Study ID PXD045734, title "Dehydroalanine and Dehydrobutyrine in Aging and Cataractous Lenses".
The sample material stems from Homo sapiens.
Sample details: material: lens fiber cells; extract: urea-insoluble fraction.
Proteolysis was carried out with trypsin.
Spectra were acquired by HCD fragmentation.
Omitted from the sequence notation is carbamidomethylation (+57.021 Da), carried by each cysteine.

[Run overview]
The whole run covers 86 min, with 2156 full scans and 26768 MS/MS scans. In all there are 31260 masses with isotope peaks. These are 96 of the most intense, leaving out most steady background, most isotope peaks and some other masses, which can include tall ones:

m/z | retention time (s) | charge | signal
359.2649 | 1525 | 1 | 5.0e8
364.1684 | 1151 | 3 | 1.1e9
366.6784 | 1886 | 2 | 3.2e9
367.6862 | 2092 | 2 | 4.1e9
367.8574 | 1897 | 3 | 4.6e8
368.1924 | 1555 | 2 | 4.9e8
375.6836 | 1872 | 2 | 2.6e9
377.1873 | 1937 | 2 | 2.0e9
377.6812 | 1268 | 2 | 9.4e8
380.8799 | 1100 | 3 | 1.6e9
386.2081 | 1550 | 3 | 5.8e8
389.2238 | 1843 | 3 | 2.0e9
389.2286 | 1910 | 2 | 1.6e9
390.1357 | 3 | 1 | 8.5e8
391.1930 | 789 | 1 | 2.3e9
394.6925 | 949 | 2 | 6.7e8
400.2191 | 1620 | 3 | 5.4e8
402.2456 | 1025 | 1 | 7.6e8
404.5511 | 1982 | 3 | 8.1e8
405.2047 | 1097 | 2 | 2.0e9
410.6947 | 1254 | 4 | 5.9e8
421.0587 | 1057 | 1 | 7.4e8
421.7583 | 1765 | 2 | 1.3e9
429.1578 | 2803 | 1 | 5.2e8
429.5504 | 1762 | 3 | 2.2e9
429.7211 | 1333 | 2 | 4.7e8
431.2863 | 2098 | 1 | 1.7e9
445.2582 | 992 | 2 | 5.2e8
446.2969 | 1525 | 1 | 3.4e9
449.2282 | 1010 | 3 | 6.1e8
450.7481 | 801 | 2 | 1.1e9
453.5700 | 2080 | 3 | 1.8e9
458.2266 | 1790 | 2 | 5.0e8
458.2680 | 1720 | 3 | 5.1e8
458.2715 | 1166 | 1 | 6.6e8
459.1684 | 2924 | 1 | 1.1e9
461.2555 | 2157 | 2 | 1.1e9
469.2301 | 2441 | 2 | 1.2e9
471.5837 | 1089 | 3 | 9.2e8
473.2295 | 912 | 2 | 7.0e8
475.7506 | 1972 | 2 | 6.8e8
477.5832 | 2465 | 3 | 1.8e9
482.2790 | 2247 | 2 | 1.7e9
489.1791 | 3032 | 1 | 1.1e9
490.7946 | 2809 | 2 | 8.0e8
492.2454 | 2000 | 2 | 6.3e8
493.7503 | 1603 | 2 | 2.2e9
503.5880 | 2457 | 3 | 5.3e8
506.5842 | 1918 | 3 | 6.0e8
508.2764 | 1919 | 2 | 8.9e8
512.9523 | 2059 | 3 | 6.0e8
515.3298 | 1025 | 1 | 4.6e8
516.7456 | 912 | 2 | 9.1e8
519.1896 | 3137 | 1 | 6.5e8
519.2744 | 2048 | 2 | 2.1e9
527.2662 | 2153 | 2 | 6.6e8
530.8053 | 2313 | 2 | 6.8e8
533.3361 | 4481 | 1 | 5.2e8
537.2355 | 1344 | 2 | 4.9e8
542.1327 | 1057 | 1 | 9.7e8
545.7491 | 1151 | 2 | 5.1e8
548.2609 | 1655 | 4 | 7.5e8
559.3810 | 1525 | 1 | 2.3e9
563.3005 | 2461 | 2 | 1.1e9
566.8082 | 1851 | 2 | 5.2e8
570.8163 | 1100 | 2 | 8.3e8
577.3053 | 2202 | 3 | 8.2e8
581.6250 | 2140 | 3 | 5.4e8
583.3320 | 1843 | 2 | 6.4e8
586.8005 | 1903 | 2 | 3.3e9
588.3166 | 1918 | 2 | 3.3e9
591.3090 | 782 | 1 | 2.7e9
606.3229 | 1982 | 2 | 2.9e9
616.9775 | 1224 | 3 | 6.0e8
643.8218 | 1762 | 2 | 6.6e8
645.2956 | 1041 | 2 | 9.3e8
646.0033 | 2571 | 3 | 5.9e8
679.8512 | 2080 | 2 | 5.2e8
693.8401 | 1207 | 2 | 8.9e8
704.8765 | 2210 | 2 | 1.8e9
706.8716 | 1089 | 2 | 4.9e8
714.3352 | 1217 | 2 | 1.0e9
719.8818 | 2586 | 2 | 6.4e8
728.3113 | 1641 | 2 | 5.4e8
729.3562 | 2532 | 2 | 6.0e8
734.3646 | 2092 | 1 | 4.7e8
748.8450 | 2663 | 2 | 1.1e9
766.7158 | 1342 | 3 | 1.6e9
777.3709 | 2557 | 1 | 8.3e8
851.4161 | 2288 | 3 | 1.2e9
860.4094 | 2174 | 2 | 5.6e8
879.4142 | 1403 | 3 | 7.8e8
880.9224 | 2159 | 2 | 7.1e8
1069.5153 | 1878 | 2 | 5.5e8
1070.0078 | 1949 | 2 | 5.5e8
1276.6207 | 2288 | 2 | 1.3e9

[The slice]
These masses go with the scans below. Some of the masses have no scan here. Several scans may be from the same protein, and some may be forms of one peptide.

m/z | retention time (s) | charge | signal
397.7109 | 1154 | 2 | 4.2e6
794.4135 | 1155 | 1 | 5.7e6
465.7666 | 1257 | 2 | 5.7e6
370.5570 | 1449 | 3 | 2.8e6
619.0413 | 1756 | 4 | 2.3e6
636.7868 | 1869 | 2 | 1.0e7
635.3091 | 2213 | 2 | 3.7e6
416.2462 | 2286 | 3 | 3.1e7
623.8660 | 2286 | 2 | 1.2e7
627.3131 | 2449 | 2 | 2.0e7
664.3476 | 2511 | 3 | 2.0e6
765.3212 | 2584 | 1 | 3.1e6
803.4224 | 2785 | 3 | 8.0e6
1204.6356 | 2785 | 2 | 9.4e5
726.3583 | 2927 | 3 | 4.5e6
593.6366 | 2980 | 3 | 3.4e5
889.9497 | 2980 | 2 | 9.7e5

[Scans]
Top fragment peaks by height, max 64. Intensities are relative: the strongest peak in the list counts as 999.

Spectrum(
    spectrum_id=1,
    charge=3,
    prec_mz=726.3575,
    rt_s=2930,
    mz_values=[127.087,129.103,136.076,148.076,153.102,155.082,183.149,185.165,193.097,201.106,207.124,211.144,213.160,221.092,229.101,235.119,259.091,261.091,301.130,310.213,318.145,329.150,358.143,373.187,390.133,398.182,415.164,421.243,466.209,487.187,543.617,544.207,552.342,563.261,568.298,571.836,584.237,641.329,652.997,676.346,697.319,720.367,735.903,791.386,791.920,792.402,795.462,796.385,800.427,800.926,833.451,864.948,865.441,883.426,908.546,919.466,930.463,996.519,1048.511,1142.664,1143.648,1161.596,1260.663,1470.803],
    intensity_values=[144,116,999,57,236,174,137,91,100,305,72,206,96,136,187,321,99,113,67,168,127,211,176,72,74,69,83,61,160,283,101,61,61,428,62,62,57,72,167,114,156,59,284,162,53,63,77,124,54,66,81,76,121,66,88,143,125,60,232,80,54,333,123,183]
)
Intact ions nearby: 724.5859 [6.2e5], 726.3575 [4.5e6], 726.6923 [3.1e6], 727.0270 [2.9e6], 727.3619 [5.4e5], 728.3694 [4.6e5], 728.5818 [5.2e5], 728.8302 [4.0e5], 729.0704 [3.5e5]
Assignment: YGPMEEPLVIEKDLPHYF (confident)
From: Phospholipid hydroperoxide glutathione peroxidase GPX4 (GPX4, P36969)
Peaks accounted for:
329.15	y2 +YF
466.21	y3 +H
563.26	y4 +P
676.35	y5 +L
919.47	y7 +KD
1048.51	y8 +E
1161.60	y9 +I
1260.66	y10 +V
1470.80	y12 +PL
735.90	y12^2
800.43	y13^2 +E
864.95	y14^2 +E
930.46	y15^2 +M
653.00	y16^3 +P
221.09	b2 +YG
318.15	b3 +P
148.08	y1-H2O
791.92	y13-NH3^2
193.10	a2
127.09	GP-CO internal
155.08	GP internal
183.15	PL-CO internal
185.17	LV-CO internal
201.11	PM-CO internal
207.12	PH-CO internal
211.14	PL internal
213.16	LV internal
229.10	PM internal
235.12	PH internal
259.09	EE internal
261.09	ME internal
301.13	HY internal
310.21	PLV internal
358.14	PME internal
390.13	MEE internal
398.18	PHY internal
415.16	GPME internal
487.19	PMEE internal
552.34	PLVIE internal
584.24	PMEEP internal
697.32	PMEEPL internal
136.08	imm(Y)
800.93	y13^2+i

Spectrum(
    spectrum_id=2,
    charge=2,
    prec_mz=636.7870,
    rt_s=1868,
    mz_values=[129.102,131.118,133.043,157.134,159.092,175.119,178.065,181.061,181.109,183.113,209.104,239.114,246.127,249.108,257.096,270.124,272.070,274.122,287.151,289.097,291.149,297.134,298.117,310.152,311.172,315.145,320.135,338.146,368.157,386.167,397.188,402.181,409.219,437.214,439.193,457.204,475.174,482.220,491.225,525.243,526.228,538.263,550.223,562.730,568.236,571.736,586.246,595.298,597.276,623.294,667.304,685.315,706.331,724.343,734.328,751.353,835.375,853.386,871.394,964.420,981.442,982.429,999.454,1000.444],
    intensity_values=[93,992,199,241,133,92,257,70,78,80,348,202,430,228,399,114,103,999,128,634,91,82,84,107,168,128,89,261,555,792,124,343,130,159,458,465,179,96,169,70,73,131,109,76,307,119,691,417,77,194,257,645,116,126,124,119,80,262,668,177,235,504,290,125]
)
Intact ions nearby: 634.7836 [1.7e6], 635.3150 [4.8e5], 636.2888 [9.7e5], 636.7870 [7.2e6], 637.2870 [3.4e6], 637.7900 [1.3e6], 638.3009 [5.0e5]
Assignment: LCQWVEAHTE (confident)
From: Phosphatidylinositol 4-phosphate 5-kinase-like protein 1 (PIP5KL1, Q5T9C9)
Peaks accounted for:
249.11	y2 +TE
386.17	y3 +H
457.20	y4 +A
586.25	y5 +E
685.32	y6 +V
871.39	y7 +W
999.45	y8 +Q
274.12	b2 +LC
402.18	b3 +Q
368.16	y3-H2O
439.19	y4-H2O
568.24	y5-H2O
667.30	y6-H2O
853.39	y7-H2O
981.44	y8-H2O
982.43	y8-NH3
491.23	y8-H2O^2
571.74	y9-NH3^2
246.13	a2
181.11	AH-CO internal
209.10	AH internal
239.11	HT internal
287.15	QW-CO internal
289.10	CQ internal
310.15	AHT internal
315.15	QW internal
320.14	EAH-H2O internal
338.15	EAH internal
437.21	VEAH internal
475.17	CQW internal
133.04	imm(C(cam))
159.09	imm(W)

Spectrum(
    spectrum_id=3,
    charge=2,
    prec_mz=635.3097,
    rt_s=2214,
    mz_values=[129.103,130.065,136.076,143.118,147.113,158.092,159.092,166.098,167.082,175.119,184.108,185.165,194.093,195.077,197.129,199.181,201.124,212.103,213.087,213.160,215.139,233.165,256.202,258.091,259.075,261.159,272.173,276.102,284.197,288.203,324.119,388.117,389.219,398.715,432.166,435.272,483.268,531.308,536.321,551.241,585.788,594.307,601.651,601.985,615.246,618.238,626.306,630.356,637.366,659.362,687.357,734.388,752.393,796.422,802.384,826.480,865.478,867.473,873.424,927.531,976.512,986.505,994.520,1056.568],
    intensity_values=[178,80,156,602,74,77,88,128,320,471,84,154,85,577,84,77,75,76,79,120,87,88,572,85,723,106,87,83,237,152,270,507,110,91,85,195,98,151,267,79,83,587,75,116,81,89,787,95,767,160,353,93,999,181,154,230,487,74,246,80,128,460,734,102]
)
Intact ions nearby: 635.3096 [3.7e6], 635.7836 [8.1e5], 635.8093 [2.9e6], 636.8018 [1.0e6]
Assignment: QM(ox)ELDTTFLR (confident)
From: Phosphatidylinositol 4-phosphate 5-kinase-like protein 1 (PIP5KL1, Q5T9C9)
Peaks accounted for:
175.12	y1 +R
288.20	y2 +L
435.27	y3 +F
536.32	y4 +T
637.37	y5 +T
752.39	y6 +D
865.48	y7 +L
994.52	y8 +E
276.10	b2 +QM(ox)
158.09	y1-NH3
734.39	y6-H2O
976.51	y8-H2O
212.10	b2-CH4SO
258.09	b2-H2O
259.08	b2-NH3
388.12	b3-NH3
615.25	b5-H2O
626.31	precursor-H2O^2
233.17	FL-CO internal
261.16	FL internal

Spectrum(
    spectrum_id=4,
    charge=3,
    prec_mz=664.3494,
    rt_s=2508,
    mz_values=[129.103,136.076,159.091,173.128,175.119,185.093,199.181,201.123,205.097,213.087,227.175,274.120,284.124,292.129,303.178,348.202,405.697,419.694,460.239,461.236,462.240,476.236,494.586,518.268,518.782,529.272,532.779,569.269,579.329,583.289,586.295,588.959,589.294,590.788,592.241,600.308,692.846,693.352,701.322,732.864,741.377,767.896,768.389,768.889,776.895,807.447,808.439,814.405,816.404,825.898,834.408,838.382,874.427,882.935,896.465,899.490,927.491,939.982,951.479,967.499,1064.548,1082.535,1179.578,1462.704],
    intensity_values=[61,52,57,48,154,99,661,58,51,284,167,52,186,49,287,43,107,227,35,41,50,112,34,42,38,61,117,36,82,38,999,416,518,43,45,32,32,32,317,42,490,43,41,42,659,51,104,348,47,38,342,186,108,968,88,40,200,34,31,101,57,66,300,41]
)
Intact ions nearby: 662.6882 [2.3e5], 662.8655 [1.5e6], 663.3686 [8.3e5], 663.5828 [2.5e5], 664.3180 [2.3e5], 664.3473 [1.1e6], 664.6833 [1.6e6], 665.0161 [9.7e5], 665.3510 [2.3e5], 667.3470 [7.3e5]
Assignment: no confident match

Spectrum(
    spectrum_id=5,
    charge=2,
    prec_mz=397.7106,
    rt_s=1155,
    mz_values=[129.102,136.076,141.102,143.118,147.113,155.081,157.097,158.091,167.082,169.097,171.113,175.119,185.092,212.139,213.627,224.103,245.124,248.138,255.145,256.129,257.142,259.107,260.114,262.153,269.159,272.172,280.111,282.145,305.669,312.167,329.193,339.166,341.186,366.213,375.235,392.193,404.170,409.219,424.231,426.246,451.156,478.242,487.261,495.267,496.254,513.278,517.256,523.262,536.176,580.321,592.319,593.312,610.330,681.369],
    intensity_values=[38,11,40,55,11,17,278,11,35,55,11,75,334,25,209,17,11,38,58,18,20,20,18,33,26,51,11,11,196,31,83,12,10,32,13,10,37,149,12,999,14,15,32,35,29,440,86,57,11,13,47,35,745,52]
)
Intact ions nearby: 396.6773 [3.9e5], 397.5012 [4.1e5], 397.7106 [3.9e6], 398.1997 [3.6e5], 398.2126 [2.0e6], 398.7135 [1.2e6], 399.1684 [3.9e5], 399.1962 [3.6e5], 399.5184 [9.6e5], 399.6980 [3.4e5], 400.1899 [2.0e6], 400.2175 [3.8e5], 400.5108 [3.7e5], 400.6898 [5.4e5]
Assignment: (ac)-AAPSPGPR (confident)
From: Phosphatidylinositol 4-phosphate 5-kinase-like protein 1 (PIP5KL1, Q5T9C9)
Peaks accounted for:
175.12	y1 +R
272.17	y2 +P
329.19	y3 +G
426.25	y4 +P
213.63	y4^2
513.28	y5 +S
257.14	y5^2
610.33	y6 +P
305.67	y6^2
681.37	y7 +A
341.19	y7^2
185.09	b2 +(ac)-AA
282.15	b3 +P
158.09	y1-NH3
255.15	y2-NH3
312.17	y3-NH3
409.22	y4-NH3
495.27	y5-H2O
496.25	y5-NH3
248.14	y5-H2O^2
592.32	y6-H2O
167.08	b2-H2O
157.10	a2
141.10	AP-CO internal
155.08	PG internal
169.10	AP internal
256.13	APS internal
339.17	PSPG internal

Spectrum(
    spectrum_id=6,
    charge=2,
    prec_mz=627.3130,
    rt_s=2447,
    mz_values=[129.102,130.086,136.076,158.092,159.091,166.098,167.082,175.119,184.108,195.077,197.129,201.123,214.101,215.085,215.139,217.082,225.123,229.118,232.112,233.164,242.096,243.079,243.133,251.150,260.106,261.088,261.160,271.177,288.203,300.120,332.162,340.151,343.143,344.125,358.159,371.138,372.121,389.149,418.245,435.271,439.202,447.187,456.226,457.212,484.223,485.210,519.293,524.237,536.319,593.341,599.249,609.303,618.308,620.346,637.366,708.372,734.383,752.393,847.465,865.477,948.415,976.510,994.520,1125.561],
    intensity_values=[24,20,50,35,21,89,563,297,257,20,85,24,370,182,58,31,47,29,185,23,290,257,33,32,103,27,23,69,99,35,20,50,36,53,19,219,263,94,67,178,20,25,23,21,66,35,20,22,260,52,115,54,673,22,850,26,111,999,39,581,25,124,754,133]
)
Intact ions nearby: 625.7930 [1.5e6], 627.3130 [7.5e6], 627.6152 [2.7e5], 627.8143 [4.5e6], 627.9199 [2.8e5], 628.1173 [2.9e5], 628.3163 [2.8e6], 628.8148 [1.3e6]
Relative to scan 3, this peptide measures about 15.99 Da lighter. The peaks in common include that scan's y1, y2, y3, y4, y5, y6, y7 and y8. Moved by the same mass: scan 3's b2 to 260.11.
Assignment: QMELDTTFLR (confident)
From: Phosphatidylinositol 4-phosphate 5-kinase-like protein 1 (PIP5KL1, Q5T9C9)
Peaks accounted for:
175.12	y1 +R
288.20	y2 +L
435.27	y3 +F
536.32	y4 +T
637.37	y5 +T
752.39	y6 +D
865.48	y7 +L
994.52	y8 +E
1125.56	y9 +M
260.11	b2 +QM
389.15	b3 +E
158.09	y1-NH3
271.18	y2-NH3
418.25	y3-NH3
519.29	y4-NH3
620.35	y5-NH3
734.38	y6-H2O
847.47	y7-H2O
976.51	y8-H2O
242.10	b2-H2O
243.08	b2-NH3
371.14	b3-H2O
372.12	b3-NH3
484.22	b4-H2O
485.21	b4-NH3
599.25	b5-H2O
948.42	b8-H2O
232.11	a2
618.31	precursor-H2O^2
201.12	LD-CO internal
215.14	EL-CO internal
217.08	DT internal
225.12	EL-H2O internal
229.12	LD internal
233.16	FL-CO internal
243.13	EL internal
261.09	ME internal
261.16	FL internal
340.15	ELD-H2O internal
358.16	ELD internal

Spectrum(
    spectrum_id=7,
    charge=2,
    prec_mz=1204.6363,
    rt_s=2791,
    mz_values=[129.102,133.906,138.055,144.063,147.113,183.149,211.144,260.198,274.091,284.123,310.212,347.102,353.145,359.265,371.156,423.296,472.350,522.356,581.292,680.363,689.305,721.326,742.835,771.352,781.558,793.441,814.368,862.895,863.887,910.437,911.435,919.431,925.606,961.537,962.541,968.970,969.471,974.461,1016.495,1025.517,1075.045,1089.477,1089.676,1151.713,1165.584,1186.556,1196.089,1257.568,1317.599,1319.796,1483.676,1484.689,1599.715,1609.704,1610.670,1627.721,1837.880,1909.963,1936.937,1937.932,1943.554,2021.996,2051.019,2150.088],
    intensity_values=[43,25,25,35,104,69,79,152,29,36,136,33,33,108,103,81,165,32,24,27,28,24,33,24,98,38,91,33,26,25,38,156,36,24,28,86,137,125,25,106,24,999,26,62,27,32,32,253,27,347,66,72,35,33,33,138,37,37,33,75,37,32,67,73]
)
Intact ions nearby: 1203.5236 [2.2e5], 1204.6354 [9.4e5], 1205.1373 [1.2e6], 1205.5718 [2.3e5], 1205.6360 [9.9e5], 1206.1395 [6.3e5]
Assignment: GCEVSRWVDPAPEGSPLVLVLK (confident)
From: Phosphatidylinositol 4-phosphate 5-kinase-like protein 1 (PIP5KL1, Q5T9C9)
Peaks accounted for:
147.11	y1 +K
260.20	y2 +L
359.27	y3 +V
472.35	y4 +L
781.56	y7 +PLV
925.61	y9 +GS
1151.71	y11 +PE
1319.80	y13 +PA
347.10	b3 +GCE
689.31	b6 +VSR
974.46	b8 +WV
1089.48	b9 +D
1257.57	b11 +PA
1483.68	b13 +PE
1627.72	b15 +GS
814.37	b15^2
862.90	b16^2 +P
1837.88	b17 +L
919.43	b17^2
1936.94	b18 +V
968.97	b18^2
1025.52	b19^2 +L
1075.05	b20^2 +V
129.10	y1-H2O
1609.70	b15-H2O
1610.67	b15-NH3
910.44	b17-H2O^2
1016.50	b19-H2O^2
183.15	PL-CO internal
211.14	PL internal
284.12	DPA internal
310.21	PLV internal
371.16	PEGS internal
423.30	PLVL internal
581.29	PEGSPL internal
969.47	b18^2+i
1484.69	b13+i
1937.93	b18+i

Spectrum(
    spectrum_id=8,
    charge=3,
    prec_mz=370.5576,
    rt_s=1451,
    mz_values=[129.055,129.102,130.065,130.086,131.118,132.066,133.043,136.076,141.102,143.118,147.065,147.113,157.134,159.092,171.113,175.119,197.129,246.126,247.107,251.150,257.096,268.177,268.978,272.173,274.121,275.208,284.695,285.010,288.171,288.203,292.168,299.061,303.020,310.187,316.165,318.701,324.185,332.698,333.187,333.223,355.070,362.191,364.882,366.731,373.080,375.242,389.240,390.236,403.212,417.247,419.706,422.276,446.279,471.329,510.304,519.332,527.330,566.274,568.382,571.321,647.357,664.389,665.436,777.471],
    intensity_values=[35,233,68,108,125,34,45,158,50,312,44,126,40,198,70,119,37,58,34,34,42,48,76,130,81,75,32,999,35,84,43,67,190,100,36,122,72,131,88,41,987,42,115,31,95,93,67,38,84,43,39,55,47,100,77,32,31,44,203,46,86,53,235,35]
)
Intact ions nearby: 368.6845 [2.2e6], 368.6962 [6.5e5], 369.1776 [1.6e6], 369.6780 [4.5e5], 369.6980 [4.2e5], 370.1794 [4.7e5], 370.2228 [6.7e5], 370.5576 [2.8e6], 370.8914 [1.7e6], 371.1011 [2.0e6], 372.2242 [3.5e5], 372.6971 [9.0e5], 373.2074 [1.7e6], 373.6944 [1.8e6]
Assignment: KRLEHLWK (fairly confident)
From: Phosphatidylinositol 4-phosphate 5-kinase-like protein 1 (PIP5KL1, Q5T9C9)
Peaks accounted for:
147.11	y1 +K
446.28	y3 +LW
292.17	y4^2 +H
527.33	b4
664.39	b5 +H
332.70	b5^2
777.47	b6 +L
389.24	b6^2
129.10	y1-H2O
130.09	y1-NH3
316.17	y2-NH3
268.18	b2-NH3
510.30	b4-NH3
647.36	b5-NH3
324.19	b5-NH3^2
364.88	precursor-NH3^3
159.09	imm(W)

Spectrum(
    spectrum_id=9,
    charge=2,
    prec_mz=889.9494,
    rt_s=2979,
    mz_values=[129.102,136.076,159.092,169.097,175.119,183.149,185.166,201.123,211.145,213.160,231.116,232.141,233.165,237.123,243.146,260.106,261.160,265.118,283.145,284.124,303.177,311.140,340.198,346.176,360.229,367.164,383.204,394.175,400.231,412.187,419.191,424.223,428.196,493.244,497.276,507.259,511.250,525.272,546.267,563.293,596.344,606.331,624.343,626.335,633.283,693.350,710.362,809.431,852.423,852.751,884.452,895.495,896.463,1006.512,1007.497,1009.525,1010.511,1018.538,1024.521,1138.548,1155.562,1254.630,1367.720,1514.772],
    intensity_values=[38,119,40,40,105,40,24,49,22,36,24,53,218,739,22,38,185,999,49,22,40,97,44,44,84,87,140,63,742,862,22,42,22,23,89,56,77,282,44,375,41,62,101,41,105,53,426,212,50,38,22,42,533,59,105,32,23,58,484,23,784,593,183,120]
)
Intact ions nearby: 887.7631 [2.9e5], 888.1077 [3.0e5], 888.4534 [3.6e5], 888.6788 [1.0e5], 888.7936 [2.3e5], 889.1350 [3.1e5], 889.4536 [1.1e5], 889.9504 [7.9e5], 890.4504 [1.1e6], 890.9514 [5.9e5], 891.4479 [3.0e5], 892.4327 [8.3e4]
Assignment: TYFIVMQSVFYPAGR (confident)
From: Phosphatidylinositol 4-phosphate 5-kinase-like protein 1 (PIP5KL1, Q5T9C9)
Peaks accounted for:
175.12	y1 +R
232.14	y2 +G
303.18	y3 +A
400.23	y4 +P
563.29	y5 +Y
710.36	y6 +F
809.43	y7 +V
896.46	y8 +S
1024.52	y9 +Q
1155.56	y10 +M
1254.63	y11 +V
1367.72	y12 +I
1514.77	y13 +F
265.12	b2 +TY
412.19	b3 +F
525.27	b4 +I
624.34	b5 +V
383.20	y4-NH3
546.27	y5-NH3
1006.51	y9-H2O
1007.50	y9-NH3
394.18	b3-H2O
507.26	b4-H2O
606.33	b5-H2O
237.12	a2
497.28	a4
596.34	a5
169.10	PA internal
185.17	IV-CO internal
213.16	IV internal
231.12	VM internal
233.17	FI-CO internal
260.11	MQ internal
261.16	FI internal
283.15	YF-CO internal
311.14	YF internal
360.23	FIV internal
424.22	YFI internal
136.08	imm(Y)

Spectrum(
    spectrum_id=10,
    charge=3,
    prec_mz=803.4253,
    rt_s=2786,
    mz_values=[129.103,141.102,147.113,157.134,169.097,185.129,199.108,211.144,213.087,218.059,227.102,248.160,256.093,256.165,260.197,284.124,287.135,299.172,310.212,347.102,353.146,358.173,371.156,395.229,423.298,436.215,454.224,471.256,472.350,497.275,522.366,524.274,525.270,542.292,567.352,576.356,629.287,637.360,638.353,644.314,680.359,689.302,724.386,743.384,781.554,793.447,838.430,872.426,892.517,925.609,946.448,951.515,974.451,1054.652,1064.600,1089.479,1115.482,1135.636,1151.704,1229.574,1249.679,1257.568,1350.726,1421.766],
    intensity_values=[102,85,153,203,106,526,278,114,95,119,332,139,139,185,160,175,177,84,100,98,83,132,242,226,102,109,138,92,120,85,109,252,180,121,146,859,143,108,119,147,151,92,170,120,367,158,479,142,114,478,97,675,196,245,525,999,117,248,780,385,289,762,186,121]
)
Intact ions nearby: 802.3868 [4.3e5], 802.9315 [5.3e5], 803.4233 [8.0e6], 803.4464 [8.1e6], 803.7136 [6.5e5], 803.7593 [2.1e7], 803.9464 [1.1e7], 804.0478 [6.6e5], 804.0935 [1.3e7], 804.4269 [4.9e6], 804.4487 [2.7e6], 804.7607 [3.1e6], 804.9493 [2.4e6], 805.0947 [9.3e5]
The same neutral mass as scan 7, at another charge and at about the same time. Shared peaks include that scan's b9, b11, y1, y2, y4, y7, y9 and y11.
Assignment: GCEVSRWVDPAPEGSPLVLVLK (confident)
From: Phosphatidylinositol 4-phosphate 5-kinase-like protein 1 (PIP5KL1, Q5T9C9)
Peaks accounted for:
147.11	y1 +K
260.20	y2 +L
472.35	y4 +LV
781.55	y7 +PLV
925.61	y9 +GS
1054.65	y10 +E
1151.70	y11 +P
576.36	y11^2
218.06	b2 +GC
347.10	b3 +E
689.30	b6 +VSR
974.45	b8 +WV
1089.48	b9 +D
1257.57	b11 +PA
629.29	b11^2
129.10	y1-H2O
567.35	y11-H2O^2
1229.57	a11
284.12	DPA internal
310.21	PLV internal
371.16	PEGS internal
423.30	PLVL internal
522.37	PLVLV internal

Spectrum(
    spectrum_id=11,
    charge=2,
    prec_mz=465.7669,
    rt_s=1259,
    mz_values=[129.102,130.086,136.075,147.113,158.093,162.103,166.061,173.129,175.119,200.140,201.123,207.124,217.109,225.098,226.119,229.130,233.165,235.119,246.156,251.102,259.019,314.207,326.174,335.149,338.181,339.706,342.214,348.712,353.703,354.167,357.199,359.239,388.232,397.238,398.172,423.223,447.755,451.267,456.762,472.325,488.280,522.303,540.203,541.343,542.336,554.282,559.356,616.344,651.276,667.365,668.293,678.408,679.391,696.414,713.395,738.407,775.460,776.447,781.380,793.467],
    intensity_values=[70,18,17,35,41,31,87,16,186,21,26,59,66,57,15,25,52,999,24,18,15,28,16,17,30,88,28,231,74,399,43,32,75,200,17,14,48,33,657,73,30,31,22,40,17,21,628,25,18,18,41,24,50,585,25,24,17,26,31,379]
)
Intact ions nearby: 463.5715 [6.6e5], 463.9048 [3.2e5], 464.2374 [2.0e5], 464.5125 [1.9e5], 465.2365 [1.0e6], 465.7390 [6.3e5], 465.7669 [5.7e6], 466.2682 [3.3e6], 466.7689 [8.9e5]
Assignment: HPHSLLAR (confident)
From: Phosphatidylinositol 4-phosphate 5-kinase-like protein 1 (PIP5KL1, Q5T9C9)
Peaks accounted for:
175.12	y1 +R
246.16	y2 +A
359.24	y3 +L
472.33	y4 +L
559.36	y5 +S
696.41	y6 +H
348.71	y6^2
793.47	y7 +P
397.24	y7^2
235.12	b2 +HP
158.09	y1-NH3
229.13	y2-NH3
342.21	y3-NH3
541.34	y5-H2O
678.41	y6-H2O
679.39	y6-NH3
339.71	y6-H2O^2
775.46	y7-H2O
776.45	y7-NH3
388.23	y7-H2O^2
217.11	b2-H2O
354.17	b3-H2O
554.28	b5-H2O
667.37	b6-H2O
738.41	b7-H2O
207.12	a2
456.76	precursor-H2O^2
173.13	SL-CO internal
201.12	SL internal
225.10	HS internal
314.21	SLL internal
338.18	HSL internal
451.27	HSLL internal

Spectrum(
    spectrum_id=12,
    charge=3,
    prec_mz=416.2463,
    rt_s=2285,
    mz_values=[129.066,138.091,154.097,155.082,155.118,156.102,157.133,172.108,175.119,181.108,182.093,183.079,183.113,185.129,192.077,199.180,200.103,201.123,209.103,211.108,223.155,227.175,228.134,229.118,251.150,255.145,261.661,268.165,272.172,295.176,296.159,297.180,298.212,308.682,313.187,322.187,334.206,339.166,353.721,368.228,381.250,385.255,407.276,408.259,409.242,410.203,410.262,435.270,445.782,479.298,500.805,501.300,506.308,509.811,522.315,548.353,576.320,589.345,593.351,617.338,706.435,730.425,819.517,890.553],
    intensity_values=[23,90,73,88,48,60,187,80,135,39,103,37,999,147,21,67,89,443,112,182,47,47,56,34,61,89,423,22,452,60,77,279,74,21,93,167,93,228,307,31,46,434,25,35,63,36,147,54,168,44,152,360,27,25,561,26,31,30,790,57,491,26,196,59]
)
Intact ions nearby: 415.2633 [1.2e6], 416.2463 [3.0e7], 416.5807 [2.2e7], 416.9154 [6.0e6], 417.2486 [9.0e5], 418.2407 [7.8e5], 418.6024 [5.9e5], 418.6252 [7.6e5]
Assignment: EVQALLAHLPR (confident)
From: Phosphatidylinositol 4-phosphate 5-kinase-like protein 1 (PIP5KL1, Q5T9C9)
Peaks accounted for:
175.12	y1 +R
272.17	y2 +P
385.26	y3 +L
522.32	y4 +H
261.66	y4^2
593.35	y5 +A
297.18	y5^2
706.44	y6 +L
353.72	y6^2
819.52	y7 +L
410.26	y7^2
890.55	y8 +A
445.78	y8^2
509.81	y9^2 +Q
229.12	b2 +EV
255.15	y2-NH3
368.23	y3-NH3
576.32	y5-NH3
501.30	y9-NH3^2
211.11	b2-H2O
339.17	b3-H2O
410.20	b4-H2O
201.12	a2
157.13	AL-CO internal
172.11	QA-CO internal
181.11	AH-CO internal
185.13	AL internal
199.18	LL-CO internal
200.10	QA internal
209.10	AH internal
223.16	HL-CO internal
227.18	LL internal
228.13	VQ internal
251.15	HL internal
298.21	ALL internal
313.19	QAL internal
322.19	LAH internal
435.27	LLAH internal

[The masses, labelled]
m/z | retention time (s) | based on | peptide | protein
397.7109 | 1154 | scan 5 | (ac)-AAPSPGPR | PIP5KL1
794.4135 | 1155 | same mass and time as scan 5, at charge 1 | (ac)-AAPSPGPR | PIP5KL1
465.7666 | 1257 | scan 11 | HPHSLLAR | PIP5KL1
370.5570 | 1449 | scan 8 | KRLEHLWK | PIP5KL1
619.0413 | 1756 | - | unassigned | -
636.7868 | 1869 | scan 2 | LCQWVEAHTE | PIP5KL1
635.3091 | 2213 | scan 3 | QM(ox)ELDTTFLR | PIP5KL1
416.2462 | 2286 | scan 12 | EVQALLAHLPR | PIP5KL1
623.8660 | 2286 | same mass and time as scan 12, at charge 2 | EVQALLAHLPR | PIP5KL1
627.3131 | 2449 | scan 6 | QMELDTTFLR | PIP5KL1
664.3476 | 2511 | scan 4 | unassigned | -
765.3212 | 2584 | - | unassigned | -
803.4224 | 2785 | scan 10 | GCEVSRWVDPAPEGSPLVLVLK | PIP5KL1
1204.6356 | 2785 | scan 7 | GCEVSRWVDPAPEGSPLVLVLK | PIP5KL1
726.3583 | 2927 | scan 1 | YGPMEEPLVIEKDLPHYF | GPX4
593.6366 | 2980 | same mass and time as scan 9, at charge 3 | TYFIVMQSVFYPAGR | PIP5KL1
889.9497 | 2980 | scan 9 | TYFIVMQSVFYPAGR | PIP5KL1

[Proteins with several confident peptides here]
- Scans 2, 3, 5, 6, 7, 8, 9, 10, 11 and 12: 8 peptides of Phosphatidylinositol 4-phosphate 5-kinase-like protein 1 (PIP5KL1, Q5T9C9). These scans cover residues 2-9, 159-169, 177-184, 199-213, 222-243, 264-273, 357-364 and 385-394 of its 394 residues.